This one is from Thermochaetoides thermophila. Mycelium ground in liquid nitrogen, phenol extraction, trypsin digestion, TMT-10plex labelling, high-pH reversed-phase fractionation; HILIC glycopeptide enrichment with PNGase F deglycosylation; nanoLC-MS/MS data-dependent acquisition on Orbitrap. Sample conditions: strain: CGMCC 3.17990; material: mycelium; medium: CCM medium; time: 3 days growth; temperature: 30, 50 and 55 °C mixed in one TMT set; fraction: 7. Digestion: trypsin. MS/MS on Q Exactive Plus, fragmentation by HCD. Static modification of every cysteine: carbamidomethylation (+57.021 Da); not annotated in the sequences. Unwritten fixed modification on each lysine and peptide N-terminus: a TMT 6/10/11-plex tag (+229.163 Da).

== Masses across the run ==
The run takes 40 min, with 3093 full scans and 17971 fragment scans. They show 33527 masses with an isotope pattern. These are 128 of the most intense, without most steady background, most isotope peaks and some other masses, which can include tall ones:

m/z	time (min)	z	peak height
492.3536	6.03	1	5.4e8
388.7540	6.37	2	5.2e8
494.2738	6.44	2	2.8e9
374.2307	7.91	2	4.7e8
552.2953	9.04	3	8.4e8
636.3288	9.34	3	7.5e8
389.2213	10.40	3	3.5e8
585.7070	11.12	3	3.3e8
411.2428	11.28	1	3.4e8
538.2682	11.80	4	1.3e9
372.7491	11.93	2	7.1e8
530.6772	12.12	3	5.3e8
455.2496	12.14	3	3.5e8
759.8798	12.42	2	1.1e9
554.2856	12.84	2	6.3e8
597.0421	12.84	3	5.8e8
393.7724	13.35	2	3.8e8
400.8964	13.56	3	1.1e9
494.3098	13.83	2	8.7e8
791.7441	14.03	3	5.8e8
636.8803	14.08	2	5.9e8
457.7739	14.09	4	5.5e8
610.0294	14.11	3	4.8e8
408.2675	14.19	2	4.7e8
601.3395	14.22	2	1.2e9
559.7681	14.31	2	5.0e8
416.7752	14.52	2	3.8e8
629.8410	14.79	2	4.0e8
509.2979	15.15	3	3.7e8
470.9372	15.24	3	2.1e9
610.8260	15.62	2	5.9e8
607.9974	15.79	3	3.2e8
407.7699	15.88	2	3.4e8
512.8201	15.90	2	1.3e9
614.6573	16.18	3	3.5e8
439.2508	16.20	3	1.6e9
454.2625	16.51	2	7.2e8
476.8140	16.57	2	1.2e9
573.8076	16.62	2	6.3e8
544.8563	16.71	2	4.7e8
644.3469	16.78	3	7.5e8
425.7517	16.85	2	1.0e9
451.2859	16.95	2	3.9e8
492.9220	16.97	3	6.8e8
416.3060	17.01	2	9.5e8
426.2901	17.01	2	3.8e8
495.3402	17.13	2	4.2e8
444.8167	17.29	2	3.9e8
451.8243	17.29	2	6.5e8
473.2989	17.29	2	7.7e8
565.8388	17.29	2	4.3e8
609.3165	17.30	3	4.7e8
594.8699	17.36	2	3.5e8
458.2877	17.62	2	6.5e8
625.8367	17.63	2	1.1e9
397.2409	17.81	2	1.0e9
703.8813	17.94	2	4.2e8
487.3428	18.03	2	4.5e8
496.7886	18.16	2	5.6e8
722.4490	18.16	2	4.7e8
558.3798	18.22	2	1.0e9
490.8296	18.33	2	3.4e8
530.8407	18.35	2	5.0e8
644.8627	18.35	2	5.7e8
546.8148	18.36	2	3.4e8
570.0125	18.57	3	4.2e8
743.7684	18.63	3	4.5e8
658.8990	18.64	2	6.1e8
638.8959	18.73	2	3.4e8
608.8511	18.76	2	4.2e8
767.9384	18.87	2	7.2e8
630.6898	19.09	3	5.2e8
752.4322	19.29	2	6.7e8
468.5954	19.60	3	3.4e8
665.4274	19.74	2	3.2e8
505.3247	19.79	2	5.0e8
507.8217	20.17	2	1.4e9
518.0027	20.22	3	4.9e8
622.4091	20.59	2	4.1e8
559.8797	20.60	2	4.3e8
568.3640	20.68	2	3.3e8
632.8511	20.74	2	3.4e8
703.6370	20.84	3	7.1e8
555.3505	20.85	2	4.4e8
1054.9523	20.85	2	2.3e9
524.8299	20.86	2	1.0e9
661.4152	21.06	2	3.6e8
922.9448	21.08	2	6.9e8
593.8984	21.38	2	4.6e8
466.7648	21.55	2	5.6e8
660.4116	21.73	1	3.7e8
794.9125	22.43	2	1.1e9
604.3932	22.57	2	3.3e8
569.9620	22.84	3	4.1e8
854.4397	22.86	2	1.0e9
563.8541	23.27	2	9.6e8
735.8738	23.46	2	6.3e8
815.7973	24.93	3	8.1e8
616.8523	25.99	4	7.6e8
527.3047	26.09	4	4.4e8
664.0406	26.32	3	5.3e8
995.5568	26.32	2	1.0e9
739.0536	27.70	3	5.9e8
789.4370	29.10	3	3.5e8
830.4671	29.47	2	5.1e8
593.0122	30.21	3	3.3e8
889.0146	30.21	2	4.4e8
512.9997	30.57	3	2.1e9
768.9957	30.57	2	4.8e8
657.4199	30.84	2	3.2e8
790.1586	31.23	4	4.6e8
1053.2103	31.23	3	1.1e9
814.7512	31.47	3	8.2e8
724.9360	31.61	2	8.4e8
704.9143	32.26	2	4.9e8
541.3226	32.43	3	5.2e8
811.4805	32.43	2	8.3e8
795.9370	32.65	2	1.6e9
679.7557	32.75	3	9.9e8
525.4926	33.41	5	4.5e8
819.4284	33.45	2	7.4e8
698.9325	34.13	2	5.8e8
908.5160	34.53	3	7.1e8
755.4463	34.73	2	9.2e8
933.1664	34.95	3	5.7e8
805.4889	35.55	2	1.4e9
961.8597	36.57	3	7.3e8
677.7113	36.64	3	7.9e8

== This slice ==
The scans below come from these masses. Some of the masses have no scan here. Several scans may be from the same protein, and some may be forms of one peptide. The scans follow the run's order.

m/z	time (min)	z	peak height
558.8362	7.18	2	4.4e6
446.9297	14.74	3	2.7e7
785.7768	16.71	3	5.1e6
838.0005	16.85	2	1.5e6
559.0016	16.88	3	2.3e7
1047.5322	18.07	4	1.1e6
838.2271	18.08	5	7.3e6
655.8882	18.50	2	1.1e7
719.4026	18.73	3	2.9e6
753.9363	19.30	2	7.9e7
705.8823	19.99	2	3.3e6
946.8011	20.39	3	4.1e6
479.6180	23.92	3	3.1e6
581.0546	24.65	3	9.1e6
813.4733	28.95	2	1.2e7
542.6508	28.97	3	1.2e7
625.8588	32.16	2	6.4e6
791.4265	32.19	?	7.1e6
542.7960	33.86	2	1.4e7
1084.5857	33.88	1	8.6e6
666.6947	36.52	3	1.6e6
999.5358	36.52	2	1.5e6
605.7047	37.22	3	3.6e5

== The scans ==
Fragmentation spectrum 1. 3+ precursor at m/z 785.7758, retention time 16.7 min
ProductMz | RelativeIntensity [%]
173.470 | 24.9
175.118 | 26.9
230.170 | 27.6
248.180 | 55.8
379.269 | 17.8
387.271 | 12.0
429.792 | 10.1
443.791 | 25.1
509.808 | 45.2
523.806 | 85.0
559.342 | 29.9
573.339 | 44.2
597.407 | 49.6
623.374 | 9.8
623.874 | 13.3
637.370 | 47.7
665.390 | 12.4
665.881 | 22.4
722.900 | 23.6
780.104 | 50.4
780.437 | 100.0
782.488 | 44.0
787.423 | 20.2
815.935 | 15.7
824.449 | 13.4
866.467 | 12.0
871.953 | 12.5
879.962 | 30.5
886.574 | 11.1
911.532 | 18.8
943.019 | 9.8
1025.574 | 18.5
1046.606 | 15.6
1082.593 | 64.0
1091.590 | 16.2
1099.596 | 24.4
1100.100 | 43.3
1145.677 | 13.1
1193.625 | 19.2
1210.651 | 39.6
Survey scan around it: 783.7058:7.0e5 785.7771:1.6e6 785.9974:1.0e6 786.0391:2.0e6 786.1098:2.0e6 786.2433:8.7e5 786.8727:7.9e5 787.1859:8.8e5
Interpreted peaks: {"prec-NH3^3+ M+1": 780.437, "b5^2+": 523.806, "y10": 1082.593, "prec-NH3^3+": 780.104, "y5": 597.407, "b7^2+": 637.370, "b6^2+": 573.339, "y7": 782.488, "y11": 1210.651, "b12^2+": 879.962, "cleaved tag": 230.170, "y1": 175.118, "b4^2+": 443.791, "b9^2+": 722.900, "b8^2+": 665.881, "b10^2+": 787.423, "y11-NH3": 1193.625, "y8": 911.532, "y9": 1025.574, "b3^2+": 379.269, "b11^2+": 815.935, "b5": 1046.606, "b6": 1145.677, "y3": 387.271, "b4": 886.574}
Rank 1: KVAECVQGNEGQPILVR
Reliability: 0.99
Source protein: Probable 26S proteasome regulatory subunit p27 (CTHT_0053980, G0SBL2, Chaetomium thermophilum)

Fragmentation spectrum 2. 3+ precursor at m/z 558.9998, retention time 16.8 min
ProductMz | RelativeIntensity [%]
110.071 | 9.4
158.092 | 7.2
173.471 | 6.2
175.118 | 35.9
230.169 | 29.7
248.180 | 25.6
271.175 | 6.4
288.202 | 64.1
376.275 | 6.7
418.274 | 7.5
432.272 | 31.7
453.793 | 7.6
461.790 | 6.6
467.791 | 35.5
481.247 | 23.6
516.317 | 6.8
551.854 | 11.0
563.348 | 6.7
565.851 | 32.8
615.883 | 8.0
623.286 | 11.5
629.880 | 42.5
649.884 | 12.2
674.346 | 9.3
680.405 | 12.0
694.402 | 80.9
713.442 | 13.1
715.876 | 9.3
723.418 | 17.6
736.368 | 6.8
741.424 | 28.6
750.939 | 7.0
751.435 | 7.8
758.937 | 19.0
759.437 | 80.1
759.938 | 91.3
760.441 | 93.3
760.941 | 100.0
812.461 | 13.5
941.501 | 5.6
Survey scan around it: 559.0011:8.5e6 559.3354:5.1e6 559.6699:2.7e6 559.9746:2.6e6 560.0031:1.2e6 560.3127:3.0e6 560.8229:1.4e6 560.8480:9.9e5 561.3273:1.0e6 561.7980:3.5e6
Interpreted peaks: {"b8^2+": 694.402, "y2": 288.202, "b7^2+": 629.880, "y1": 175.118, "b4^2+": 467.791, "b6^2+": 565.851, "b3^2+": 432.272, "cleaved tag": 230.169, "y6": 741.424, "y6-H2O": 723.418, "y7": 812.461, "y9^2+": 649.884, "b9^2+ M+1": 751.435, "y1-NH3": 158.092, "b9^2+": 750.939, "b5^2+": 516.317, "y2-NH3": 271.175, "y8": 941.501}
Rank 1: FKEAPVQEIR
Reliability: 0.99
Source protein: enoyl-[acyl-carrier-protein] reductase (CTHT_0013250, G0S1D9, Chaetomium thermophilum)

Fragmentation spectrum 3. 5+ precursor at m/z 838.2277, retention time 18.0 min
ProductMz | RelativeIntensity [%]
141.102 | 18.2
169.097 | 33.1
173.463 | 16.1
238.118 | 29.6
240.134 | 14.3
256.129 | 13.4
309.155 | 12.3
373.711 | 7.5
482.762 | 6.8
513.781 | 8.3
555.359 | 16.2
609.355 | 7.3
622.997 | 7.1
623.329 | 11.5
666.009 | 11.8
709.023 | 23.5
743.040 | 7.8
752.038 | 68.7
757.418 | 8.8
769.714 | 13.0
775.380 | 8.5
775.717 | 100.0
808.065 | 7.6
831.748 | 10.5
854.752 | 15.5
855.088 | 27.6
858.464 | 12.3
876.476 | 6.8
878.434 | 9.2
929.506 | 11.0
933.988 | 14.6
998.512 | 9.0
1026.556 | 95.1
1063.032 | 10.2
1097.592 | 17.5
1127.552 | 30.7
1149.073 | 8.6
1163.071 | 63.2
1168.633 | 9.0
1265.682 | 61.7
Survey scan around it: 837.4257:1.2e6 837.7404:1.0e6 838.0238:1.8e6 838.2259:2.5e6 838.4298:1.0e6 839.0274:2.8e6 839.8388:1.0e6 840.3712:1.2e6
Interpreted peaks: {"b16^3+": 775.717, "y10": 1026.556, "b15^3+": 752.038, "b16^2+": 1163.071, "y13": 1265.682, "AP internal": 169.097, "b15^2+": 1127.552, "PAS-H2O internal": 238.118, "b14^3+": 709.023, "AP-CO internal": 141.102, "y11": 1097.592, "y5": 555.359, "b12^2+": 933.988, "APA internal": 240.134, "PAS internal": 256.129, "y8": 858.464, "b13^3+": 666.009, "b12^3+ M+1": 623.329, "y9": 929.506, "b18^3+": 831.748, "b14^2+": 1063.032, "y12": 1168.633, "b13^2+": 998.512, "y7": 757.418, "y10^2+": 513.781, "b17^3+": 808.065, "b4^2+": 373.711, "b3": 609.355, "b12^3+": 622.997, "b6^2+": 482.762, "b11^2+": 876.476}
Rank 1: LHEHFASIKDDDEEEAPASAAAQPAAPATSDIVAPR with an M+1 precursor
Reliability: 0.98
Source protein: Probable 26S proteasome regulatory subunit p27 (CTHT_0053980, G0SBL2, Chaetomium thermophilum)

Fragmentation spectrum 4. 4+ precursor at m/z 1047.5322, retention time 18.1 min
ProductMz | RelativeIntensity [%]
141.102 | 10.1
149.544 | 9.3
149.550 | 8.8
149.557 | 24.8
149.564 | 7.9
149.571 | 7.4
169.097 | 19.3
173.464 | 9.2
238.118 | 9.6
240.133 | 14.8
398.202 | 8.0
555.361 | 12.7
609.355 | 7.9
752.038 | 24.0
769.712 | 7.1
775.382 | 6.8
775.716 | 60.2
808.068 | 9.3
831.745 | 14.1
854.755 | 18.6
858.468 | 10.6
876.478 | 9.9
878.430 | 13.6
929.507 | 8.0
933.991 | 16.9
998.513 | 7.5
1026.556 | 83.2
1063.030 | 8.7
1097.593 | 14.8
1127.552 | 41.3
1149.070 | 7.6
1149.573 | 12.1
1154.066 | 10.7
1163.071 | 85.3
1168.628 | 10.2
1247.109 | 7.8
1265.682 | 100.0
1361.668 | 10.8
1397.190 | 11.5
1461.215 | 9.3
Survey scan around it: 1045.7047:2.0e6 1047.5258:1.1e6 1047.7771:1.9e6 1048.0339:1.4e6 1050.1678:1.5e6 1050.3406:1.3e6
Interpreted peaks: {"y13": 1265.682, "b16^2+": 1163.071, "y10": 1026.556, "b16^3+": 775.716, "b15^2+": 1127.552, "b15^3+": 752.038, "AP internal": 169.097, "b12^2+": 933.991, "APA internal": 240.133, "y11": 1097.593, "b18^3+": 831.745, "y5": 555.361, "b22^2+": 1397.190, "b21^2+": 1361.668, "b16-H2O^2+": 1154.066, "y8": 858.468, "y12": 1168.628, "AP-CO internal": 141.102, "b11^2+": 876.478, "b17^3+": 808.068, "b23^2+": 1461.215, "b14^2+": 1063.030, "y9": 929.507, "PASAA internal": 398.202, "b3": 609.355, "b18^2+": 1247.109, "b13^2+": 998.513}
Rank 1: LHEHFASIKDDDEEEAPASAAAQPAAPATSDIVAPR with an M+1 precursor
Reliability: 0.98
Source protein: Probable 26S proteasome regulatory subunit p27 (CTHT_0053980, G0SBL2, Chaetomium thermophilum)

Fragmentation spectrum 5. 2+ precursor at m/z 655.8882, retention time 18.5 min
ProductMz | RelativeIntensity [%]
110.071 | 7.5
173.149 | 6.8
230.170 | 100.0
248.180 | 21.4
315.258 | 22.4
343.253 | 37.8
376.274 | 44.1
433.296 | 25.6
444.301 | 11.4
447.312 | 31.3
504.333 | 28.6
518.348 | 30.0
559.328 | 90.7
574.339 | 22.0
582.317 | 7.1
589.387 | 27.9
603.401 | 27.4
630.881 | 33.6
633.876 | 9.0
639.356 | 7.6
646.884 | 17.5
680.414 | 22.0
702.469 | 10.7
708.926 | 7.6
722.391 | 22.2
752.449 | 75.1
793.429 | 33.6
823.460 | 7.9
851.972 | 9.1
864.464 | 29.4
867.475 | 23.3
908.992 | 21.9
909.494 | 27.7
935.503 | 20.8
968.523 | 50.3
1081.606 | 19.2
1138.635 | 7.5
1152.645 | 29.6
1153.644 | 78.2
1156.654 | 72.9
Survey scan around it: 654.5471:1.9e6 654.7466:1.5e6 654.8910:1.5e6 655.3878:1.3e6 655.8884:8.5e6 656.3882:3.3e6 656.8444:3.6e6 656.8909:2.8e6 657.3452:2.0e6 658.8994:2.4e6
Interpreted peaks: {"cleaved tag": 230.170, "b3": 559.328, "y5": 752.449, "y7": 968.523, "y1": 376.274, "b1": 343.253, "b5": 793.429, "y2": 447.312, "y3": 518.348, "b6": 864.464, "y4": 589.387, "y6": 867.475, "a1": 315.258, "b4": 722.391, "b7": 935.503, "prec-H2O^2+": 646.884, "b2": 444.301}
Rank 1: LTDYAAAK
Reliability: 0.99
Source protein: Short-chain dehydrogenase/reductase-like protein (CTHT_0004550, G0RXW7, Chaetomium thermophilum)

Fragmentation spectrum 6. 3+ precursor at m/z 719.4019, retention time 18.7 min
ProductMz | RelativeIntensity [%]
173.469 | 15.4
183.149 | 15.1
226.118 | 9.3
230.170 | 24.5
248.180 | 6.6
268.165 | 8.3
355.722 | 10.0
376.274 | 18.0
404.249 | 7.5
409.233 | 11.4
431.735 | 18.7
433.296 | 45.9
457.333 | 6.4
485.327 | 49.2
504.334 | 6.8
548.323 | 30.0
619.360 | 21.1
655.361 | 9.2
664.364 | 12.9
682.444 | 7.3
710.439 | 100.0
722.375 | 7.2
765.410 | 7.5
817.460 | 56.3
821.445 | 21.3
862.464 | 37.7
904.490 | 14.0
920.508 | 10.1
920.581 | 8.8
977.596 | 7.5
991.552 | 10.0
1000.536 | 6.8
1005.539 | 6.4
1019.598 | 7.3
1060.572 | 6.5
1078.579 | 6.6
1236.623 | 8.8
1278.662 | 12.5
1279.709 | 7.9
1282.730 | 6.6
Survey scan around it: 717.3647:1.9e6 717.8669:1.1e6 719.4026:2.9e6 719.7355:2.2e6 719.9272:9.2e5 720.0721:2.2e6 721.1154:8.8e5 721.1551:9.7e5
Interpreted peaks: {"b5": 710.439, "y6": 817.460, "b3": 485.327, "y2": 433.296, "y3": 548.323, "cleaved tag": 230.170, "y4": 619.360, "y1": 376.274, "y7": 904.490, "y6^2+": 409.233, "PQ internal": 226.118, "b7": 920.581, "y11": 1236.623, "PIG internal": 268.165, "b8": 977.596, "a5": 682.444, "a3": 457.333, "y8": 1005.539}
Rank 1: VGVPQPIGSSTSPTAN(deam)GK
Reliability: 0.99
Source protein: Protein phosphatase PP2A regulatory subunit B (CTHT_0010180, G0S0I9, Chaetomium thermophilum)

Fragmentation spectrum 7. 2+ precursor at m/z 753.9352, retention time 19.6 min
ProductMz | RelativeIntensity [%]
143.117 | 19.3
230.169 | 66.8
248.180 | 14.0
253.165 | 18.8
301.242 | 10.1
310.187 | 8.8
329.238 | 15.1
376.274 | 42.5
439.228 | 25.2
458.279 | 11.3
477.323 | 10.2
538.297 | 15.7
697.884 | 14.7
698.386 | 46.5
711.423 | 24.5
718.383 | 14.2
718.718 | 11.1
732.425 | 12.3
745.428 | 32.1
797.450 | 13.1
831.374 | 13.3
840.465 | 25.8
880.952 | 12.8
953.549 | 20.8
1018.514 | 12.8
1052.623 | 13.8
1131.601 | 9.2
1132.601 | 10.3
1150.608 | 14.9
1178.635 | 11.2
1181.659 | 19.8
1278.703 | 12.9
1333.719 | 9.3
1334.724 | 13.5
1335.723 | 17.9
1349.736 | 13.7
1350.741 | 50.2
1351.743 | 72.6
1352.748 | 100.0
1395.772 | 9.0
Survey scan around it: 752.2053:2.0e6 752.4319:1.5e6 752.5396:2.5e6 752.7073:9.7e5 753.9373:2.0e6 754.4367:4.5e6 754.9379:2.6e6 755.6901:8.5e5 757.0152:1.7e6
Interpreted peaks: {"cleaved tag": 230.169, "y1": 376.274, "prec-NH3^2+": 745.428, "b1": 329.238, "b7": 1018.514, "b2": 458.279, "y8": 1178.635, "b8 M+1": 1132.601, "a1": 301.242, "b8": 1131.601}
Rank 1: VENGFNQIK
Reliability: 0.99
Source protein: Pyrroloquinoline quinone-dependent pyranose dehydrogenase beta-propeller domain-containing protein (CTHT_0064430, G0SEP0, Chaetomium thermophilum)

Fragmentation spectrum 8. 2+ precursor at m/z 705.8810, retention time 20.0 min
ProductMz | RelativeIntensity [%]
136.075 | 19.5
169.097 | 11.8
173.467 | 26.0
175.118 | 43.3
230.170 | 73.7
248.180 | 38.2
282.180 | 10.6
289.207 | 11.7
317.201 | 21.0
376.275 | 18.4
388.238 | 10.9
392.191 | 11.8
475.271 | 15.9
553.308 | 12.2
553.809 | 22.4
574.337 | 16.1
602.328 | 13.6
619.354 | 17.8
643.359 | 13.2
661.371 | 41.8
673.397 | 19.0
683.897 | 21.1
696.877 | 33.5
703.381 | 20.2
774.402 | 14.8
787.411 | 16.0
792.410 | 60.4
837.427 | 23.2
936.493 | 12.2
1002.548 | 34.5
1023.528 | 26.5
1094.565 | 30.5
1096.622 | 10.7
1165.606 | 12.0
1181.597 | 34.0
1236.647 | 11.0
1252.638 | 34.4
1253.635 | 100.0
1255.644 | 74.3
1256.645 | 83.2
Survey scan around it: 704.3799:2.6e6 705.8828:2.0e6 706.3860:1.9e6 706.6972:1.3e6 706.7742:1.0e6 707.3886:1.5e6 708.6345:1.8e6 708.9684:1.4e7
Interpreted peaks: {"cleaved tag": 230.170, "b6": 792.410, "y1": 175.118, "b5": 661.371, "b8": 1002.548, "prec-H2O^2+": 696.877, "y10": 1094.565, "y9": 1023.528, "y7": 837.427, "b1": 317.201, "imm Y": 136.075, "y5": 619.354, "b4": 574.337, "b3": 475.271, "b6-H2O": 774.402, "y5-NH3": 602.328, "b5-H2O": 643.359, "y8": 936.493, "b9": 1165.606, "y3-NH3": 392.191, "a1": 289.207, "b10": 1236.647, "b2": 388.238}
Rank 1: SASVSMPLYAR
Reliability: 0.99
Source protein: Short-chain dehydrogenase/reductase-like protein (CTHT_0004550, G0RXW7, Chaetomium thermophilum)

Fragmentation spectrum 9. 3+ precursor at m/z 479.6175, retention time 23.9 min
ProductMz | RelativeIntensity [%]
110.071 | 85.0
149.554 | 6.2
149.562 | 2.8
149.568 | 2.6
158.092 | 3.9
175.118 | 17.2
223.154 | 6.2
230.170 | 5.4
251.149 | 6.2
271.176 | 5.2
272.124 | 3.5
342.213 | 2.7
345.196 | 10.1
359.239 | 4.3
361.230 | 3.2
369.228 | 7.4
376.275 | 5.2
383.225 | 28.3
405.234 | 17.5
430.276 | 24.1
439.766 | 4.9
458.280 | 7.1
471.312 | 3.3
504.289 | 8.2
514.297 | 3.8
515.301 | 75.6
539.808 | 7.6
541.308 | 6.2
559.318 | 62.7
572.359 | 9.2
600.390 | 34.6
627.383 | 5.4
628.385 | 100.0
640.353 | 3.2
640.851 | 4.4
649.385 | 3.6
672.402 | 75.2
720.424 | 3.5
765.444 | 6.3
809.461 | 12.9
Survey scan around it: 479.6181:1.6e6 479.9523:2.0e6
Interpreted peaks: {"b4": 628.385, "imm H": 110.071, "b3": 515.301, "y6": 672.402, "y5": 559.318, "a4": 600.390, "b5^2+": 383.225, "y4": 430.276, "y7^2+": 405.234, "y1": 175.118, "y7": 809.461, "b1": 345.196, "b7^2+": 504.289, "b8^2+": 539.808, "b2": 458.280, "b5": 765.444, "y5-H2O": 541.308, "IH-CO internal": 223.154, "IH internal": 251.149, "cleaved tag": 230.170, "y2-NH3": 271.176, "b6^2+": 439.766, "y3": 359.239, "y1-NH3": 158.092, "EAA internal": 272.124, "y3-NH3": 342.213}
Rank 1: DLGIHLEAALR
Reliability: 0.99
Source protein: Exosome complex component MTR3 (MTR3, P0CT46, Chaetomium thermophilum)

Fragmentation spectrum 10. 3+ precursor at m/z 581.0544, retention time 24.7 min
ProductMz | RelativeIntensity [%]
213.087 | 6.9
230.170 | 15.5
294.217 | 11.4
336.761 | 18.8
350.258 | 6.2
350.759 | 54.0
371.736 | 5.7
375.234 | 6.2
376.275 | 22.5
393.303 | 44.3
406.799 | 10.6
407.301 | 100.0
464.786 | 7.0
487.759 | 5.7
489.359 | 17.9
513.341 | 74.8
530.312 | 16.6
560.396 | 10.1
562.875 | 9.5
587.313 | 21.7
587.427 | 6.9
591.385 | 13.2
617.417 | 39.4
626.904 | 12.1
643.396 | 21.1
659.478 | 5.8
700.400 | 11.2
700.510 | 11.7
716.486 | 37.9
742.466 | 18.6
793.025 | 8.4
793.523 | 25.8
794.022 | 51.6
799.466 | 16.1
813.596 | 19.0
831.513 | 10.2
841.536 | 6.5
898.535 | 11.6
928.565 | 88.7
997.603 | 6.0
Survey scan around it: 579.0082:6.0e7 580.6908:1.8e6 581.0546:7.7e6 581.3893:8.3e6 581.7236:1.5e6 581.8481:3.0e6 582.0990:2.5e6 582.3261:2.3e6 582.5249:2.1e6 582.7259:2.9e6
Interpreted peaks: {"b3^2+": 407.301, "y7": 928.565, "b5^2+": 513.341, "b2^2+": 350.759, "y4": 617.417, "y5": 716.486, "y1": 376.275, "b3": 813.596, "y2": 489.359, "cleaved tag": 230.170, "b7^2+": 591.385, "b8^2+": 626.904, "b2": 700.510, "b1^2+": 294.217, "y6": 831.513, "y3": 560.396, "b6^2+": 562.875, "y7^2+": 464.786, "PD internal": 213.087, "b1": 587.427}
Rank 1: KLIPDVGALK
Reliability: 0.99
Source protein: Fumarylacetoacetase-like C-terminal domain-containing protein (CTHT_0034080, G0S640, Chaetomium thermophilum)

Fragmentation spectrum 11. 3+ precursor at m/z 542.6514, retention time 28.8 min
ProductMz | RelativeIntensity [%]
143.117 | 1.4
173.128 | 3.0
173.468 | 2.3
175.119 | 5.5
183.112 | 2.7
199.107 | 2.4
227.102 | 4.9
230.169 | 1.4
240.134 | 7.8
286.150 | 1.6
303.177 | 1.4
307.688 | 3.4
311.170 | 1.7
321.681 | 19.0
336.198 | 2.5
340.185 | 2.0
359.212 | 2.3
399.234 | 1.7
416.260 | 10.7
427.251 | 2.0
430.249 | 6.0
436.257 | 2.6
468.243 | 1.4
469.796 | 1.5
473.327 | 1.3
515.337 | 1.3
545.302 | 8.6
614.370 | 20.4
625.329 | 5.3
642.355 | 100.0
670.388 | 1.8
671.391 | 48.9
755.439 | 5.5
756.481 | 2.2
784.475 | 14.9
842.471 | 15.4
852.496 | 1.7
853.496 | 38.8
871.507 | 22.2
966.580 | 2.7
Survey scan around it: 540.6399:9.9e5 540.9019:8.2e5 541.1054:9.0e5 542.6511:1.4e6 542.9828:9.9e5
Interpreted peaks: {"y5": 642.355, "b5": 671.391, "b7-H2O": 853.496, "b7": 871.507, "b4": 614.370, "y5^2+": 321.681, "y7": 842.471, "b6": 784.475, "y3": 416.260, "y4": 545.302, "b2": 430.249, "y1": 175.119, "y6": 755.439, "y5-NH3": 625.329, "PE internal": 227.102, "b8-H2O": 966.580, "PE-CO internal": 199.107, "b1": 359.212, "a6": 756.481, "IPE internal": 340.185, "y3-NH3": 399.234, "y2-NH3": 286.150, "cleaved tag": 230.169, "PELQ internal": 468.243, "y2": 303.177, "a3": 515.337}
Rank 1: EALAGLSIPELQR
Reliability: 0.99
Source protein: Probable 26S proteasome regulatory subunit p27 (CTHT_0053980, G0SBL2, Chaetomium thermophilum)

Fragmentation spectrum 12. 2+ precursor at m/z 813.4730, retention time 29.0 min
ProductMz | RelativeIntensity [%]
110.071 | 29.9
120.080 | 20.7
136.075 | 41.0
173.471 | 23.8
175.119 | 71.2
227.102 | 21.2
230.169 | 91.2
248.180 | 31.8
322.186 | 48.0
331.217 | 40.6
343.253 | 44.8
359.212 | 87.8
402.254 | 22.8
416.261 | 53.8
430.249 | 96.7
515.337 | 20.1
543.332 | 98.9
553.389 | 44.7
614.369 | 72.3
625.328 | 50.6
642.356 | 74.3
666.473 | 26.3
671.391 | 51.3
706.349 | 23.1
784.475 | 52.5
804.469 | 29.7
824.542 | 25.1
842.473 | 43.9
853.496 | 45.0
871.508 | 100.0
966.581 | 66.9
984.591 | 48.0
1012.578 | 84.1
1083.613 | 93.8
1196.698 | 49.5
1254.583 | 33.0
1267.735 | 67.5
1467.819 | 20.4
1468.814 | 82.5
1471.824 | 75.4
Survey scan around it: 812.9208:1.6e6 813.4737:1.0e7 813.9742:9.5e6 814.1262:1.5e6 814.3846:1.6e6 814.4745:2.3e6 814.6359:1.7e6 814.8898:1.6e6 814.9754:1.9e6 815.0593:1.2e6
The same neutral mass as scan 11, at another charge and at about the same time. The peaks in common include that scan's b4, b5, b6, b7, y1, y3, y5 and y7.
Interpreted peaks: {"b7": 871.508, "b3": 543.332, "b2": 430.249, "y10": 1083.613, "cleaved tag": 230.169, "b1": 359.212, "y9": 1012.578, "y5": 642.356, "b4": 614.369, "y1": 175.119, "y12": 1267.735, "b8-H2O": 966.581, "y3": 416.261, "b6": 784.475, "b5": 671.391, "y5-NH3": 625.328, "y11": 1196.698, "b8": 984.591, "b7-H2O": 853.496, "y7": 842.473, "a1": 331.217, "prec-H2O^2+": 804.469, "a2": 402.254, "PE internal": 227.102, "a3": 515.337}
Rank 1: EALAGLSIPELQR
Reliability: 0.99
Source protein: Probable 26S proteasome regulatory subunit p27 (CTHT_0053980, G0SBL2, Chaetomium thermophilum)

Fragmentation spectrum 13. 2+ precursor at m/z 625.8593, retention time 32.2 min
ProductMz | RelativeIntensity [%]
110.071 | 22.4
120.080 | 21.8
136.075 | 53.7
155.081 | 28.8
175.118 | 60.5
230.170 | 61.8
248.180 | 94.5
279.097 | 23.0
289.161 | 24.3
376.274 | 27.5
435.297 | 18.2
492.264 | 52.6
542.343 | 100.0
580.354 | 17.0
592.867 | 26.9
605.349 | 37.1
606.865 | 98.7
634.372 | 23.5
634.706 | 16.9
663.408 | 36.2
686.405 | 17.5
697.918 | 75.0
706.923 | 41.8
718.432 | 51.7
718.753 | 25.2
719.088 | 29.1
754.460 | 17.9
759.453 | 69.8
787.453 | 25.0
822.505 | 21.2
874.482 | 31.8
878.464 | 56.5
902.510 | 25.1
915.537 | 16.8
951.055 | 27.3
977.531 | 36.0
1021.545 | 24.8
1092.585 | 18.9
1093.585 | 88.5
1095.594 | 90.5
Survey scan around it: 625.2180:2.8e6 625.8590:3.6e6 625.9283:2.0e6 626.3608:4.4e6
Interpreted peaks: {"y6": 759.453, "cleaved tag": 230.170, "y1": 175.118, "b5": 878.464, "b2": 492.264, "b4": 718.432, "b3": 605.349, "b6": 977.531, "y7": 874.482, "imm F": 120.080}
Rank 1: FDILCVVR
Reliability: 0.99
Source protein: DNA replication licensing factor MCM2 (CTHT_0063200, G0SEB9, Chaetomium thermophilum)

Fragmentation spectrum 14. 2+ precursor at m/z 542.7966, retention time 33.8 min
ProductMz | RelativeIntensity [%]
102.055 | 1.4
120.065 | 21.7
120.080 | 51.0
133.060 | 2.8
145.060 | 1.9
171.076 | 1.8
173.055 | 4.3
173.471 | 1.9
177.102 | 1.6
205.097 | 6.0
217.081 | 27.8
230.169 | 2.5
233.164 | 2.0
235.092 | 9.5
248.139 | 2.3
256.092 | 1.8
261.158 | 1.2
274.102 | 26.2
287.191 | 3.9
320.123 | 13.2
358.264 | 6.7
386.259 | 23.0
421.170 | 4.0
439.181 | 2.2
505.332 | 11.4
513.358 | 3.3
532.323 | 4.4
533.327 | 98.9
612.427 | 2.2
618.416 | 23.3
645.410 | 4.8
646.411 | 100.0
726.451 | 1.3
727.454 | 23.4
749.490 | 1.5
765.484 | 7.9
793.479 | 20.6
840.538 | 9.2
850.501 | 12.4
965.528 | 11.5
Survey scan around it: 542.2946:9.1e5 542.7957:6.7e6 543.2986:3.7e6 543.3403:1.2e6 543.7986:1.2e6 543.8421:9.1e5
Interpreted peaks: {"b4": 646.411, "b3": 533.327, "imm F": 120.080, "y2-H2O": 217.081, "y3-H2O": 274.102, "a4": 618.416, "b2": 386.259, "y1": 120.065, "b5": 793.479, "FGD internal": 320.123, "b6": 850.501, "b7": 965.528, "a3": 505.332, "y2": 235.092, "a5": 765.484, "a2": 358.264, "FG internal": 205.097, "GD internal": 173.055, "y4-H2O": 421.170, "b1": 287.191, "cleaved tag": 230.169, "y4": 439.181, "FI-CO internal": 233.164, "GD-CO internal": 145.060, "FG-CO internal": 177.102, "y1-H2O": 102.055, "FI internal": 261.158}
Rank 1: GVFIFGDT
Reliability: 0.99
Source protein: enoyl-[acyl-carrier-protein] reductase (CTHT_0013250, G0S1D9, Chaetomium thermophilum)

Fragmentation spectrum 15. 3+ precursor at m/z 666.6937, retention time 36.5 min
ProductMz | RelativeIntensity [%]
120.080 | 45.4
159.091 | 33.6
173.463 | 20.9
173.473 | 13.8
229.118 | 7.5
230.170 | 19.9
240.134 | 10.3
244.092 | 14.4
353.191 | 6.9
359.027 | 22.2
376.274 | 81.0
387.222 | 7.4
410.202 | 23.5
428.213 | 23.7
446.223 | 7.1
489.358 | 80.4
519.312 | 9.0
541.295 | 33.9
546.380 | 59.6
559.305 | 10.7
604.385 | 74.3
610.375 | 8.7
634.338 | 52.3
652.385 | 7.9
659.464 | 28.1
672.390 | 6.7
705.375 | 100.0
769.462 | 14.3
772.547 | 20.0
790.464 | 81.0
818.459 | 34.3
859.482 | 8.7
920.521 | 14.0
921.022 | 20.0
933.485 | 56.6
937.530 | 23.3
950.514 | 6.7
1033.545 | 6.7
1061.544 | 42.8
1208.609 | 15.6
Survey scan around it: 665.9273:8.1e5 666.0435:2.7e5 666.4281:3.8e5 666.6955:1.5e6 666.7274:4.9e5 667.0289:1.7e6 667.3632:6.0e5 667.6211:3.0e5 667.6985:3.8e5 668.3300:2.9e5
Interpreted peaks: {"b5": 705.375, "y1": 376.274, "y4": 790.464, "y2": 489.358, "y3": 604.385, "b7": 933.485, "b4": 634.338, "imm F": 120.080, "b8": 1061.544, "b6": 818.459, "imm W": 159.091, "ALDQ internal": 428.213, "y5": 937.530, "cleaved tag": 230.170, "b9": 1208.609, "DQ internal": 244.092, "b3": 519.312, "LD internal": 229.118, "y4-NH3^2+": 387.222, "a8": 1033.545}
Rank 1: AFADALDQFWDLK
Reliability: 0.99
Source protein: HECT-type E3 ubiquitin transferase (CTHT_0042980, G0SAP1, Chaetomium thermophilum)

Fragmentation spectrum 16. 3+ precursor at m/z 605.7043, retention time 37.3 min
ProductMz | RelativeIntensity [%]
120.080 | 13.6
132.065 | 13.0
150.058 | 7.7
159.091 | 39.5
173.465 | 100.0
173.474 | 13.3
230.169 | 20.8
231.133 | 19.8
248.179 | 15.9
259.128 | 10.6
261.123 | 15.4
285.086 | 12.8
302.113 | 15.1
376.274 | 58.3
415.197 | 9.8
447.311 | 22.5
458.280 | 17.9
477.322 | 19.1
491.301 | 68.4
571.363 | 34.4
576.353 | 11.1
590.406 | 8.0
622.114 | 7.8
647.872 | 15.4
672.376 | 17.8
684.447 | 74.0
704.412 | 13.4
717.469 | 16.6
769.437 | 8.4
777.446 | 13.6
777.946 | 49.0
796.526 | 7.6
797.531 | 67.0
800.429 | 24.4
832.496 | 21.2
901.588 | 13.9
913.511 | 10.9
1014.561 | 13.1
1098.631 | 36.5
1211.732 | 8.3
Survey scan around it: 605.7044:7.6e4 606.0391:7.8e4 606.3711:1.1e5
Interpreted peaks: {"b4": 684.447, "y2": 491.301, "b5": 797.531, "y1": 376.274, "imm W": 159.091, "b7": 1098.631, "b3": 571.363, "y5": 832.496, "cleaved tag": 230.169, "b2": 458.280, "y4": 717.469, "WD internal": 302.113, "LWD internal": 415.197}
Rank 1: EVILLWDLIDK
Reliability: 0.99
Source protein: DNA replication licensing factor MCM2 (CTHT_0063200, G0SEB9, Chaetomium thermophilum)

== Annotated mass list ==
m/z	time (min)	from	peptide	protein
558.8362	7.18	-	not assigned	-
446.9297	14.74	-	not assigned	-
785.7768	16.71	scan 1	KVAECVQGNEGQPILVR	Probable 26S proteasome regulatory subunit p27 (G0SBL2)
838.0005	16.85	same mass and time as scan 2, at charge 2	FKEAPVQEIR	enoyl-[acyl-carrier-protein] reductase (G0S1D9)
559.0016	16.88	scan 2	FKEAPVQEIR	enoyl-[acyl-carrier-protein] reductase (G0S1D9)
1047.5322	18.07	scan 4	LHEHFASIKDDDEEEAPASAAAQPAAPATSDIVAPR with an M+1 precursor	Probable 26S proteasome regulatory subunit p27 (G0SBL2)
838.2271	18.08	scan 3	LHEHFASIKDDDEEEAPASAAAQPAAPATSDIVAPR with an M+1 precursor	Probable 26S proteasome regulatory subunit p27 (G0SBL2)
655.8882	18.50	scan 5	LTDYAAAK	Short-chain dehydrogenase/reductase-like protein (G0RXW7)
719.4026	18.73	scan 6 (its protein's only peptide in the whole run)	VGVPQPIGSSTSPTAN(deam)GK	Protein phosphatase PP2A regulatory subunit B (G0S0I9) (rests on one peptide)
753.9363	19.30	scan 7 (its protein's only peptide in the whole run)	VENGFNQIK	Pyrroloquinoline quinone-dependent pyranose dehydrogenase beta-propeller domain-containing protein (G0SEP0) (rests on one peptide)
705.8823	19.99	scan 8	SASVSMPLYAR	Short-chain dehydrogenase/reductase-like protein (G0RXW7)
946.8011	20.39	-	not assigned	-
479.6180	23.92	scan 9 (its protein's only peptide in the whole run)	DLGIHLEAALR	MTR3 (rests on one peptide)
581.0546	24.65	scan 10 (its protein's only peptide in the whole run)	KLIPDVGALK	Fumarylacetoacetase-like C-terminal domain-containing protein (G0S640) (rests on one peptide)
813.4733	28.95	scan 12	EALAGLSIPELQR	Probable 26S proteasome regulatory subunit p27 (G0SBL2)
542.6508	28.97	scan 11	EALAGLSIPELQR	Probable 26S proteasome regulatory subunit p27 (G0SBL2)
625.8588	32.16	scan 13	FDILCVVR	DNA replication licensing factor MCM2 (G0SEB9)
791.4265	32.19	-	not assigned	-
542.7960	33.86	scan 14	GVFIFGDT	enoyl-[acyl-carrier-protein] reductase (G0S1D9)
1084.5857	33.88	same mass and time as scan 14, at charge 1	GVFIFGDT	enoyl-[acyl-carrier-protein] reductase (G0S1D9)
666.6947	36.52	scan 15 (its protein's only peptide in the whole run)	AFADALDQFWDLK	HECT-type E3 ubiquitin transferase (G0SAP1) (rests on one peptide)
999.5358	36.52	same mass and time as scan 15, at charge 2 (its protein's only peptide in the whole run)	AFADALDQFWDLK	HECT-type E3 ubiquitin transferase (G0SAP1) (rests on one peptide)
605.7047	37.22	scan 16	EVILLWDLIDK	DNA replication licensing factor MCM2 (G0SEB9)

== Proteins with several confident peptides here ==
- Scans 1, 3, 4, 11 and 12: 3 peptides of Probable 26S proteasome regulatory subunit p27 (CTHT_0053980, G0SBL2, Chaetomium thermophilum). These scans cover residues 23-35, 103-138 and 188-204 of its 240 residues.
- Scans 2 and 14: 2 peptides of enoyl-[acyl-carrier-protein] reductase (CTHT_0013250, G0S1D9, Chaetomium thermophilum). These scans cover residues 397-406 and 432-439 of its 439 residues.
- Scans 5 and 8: 2 peptides of Short-chain dehydrogenase/reductase-like protein (CTHT_0004550, G0RXW7, Chaetomium thermophilum). These scans cover residues 229-236 and 304-314 of its 363 residues.
- Scans 13 and 16: 2 peptides of DNA replication licensing factor MCM2 (CTHT_0063200, G0SEB9, Chaetomium thermophilum). These scans cover residues 412-422 and 674-681 of its 893 residues.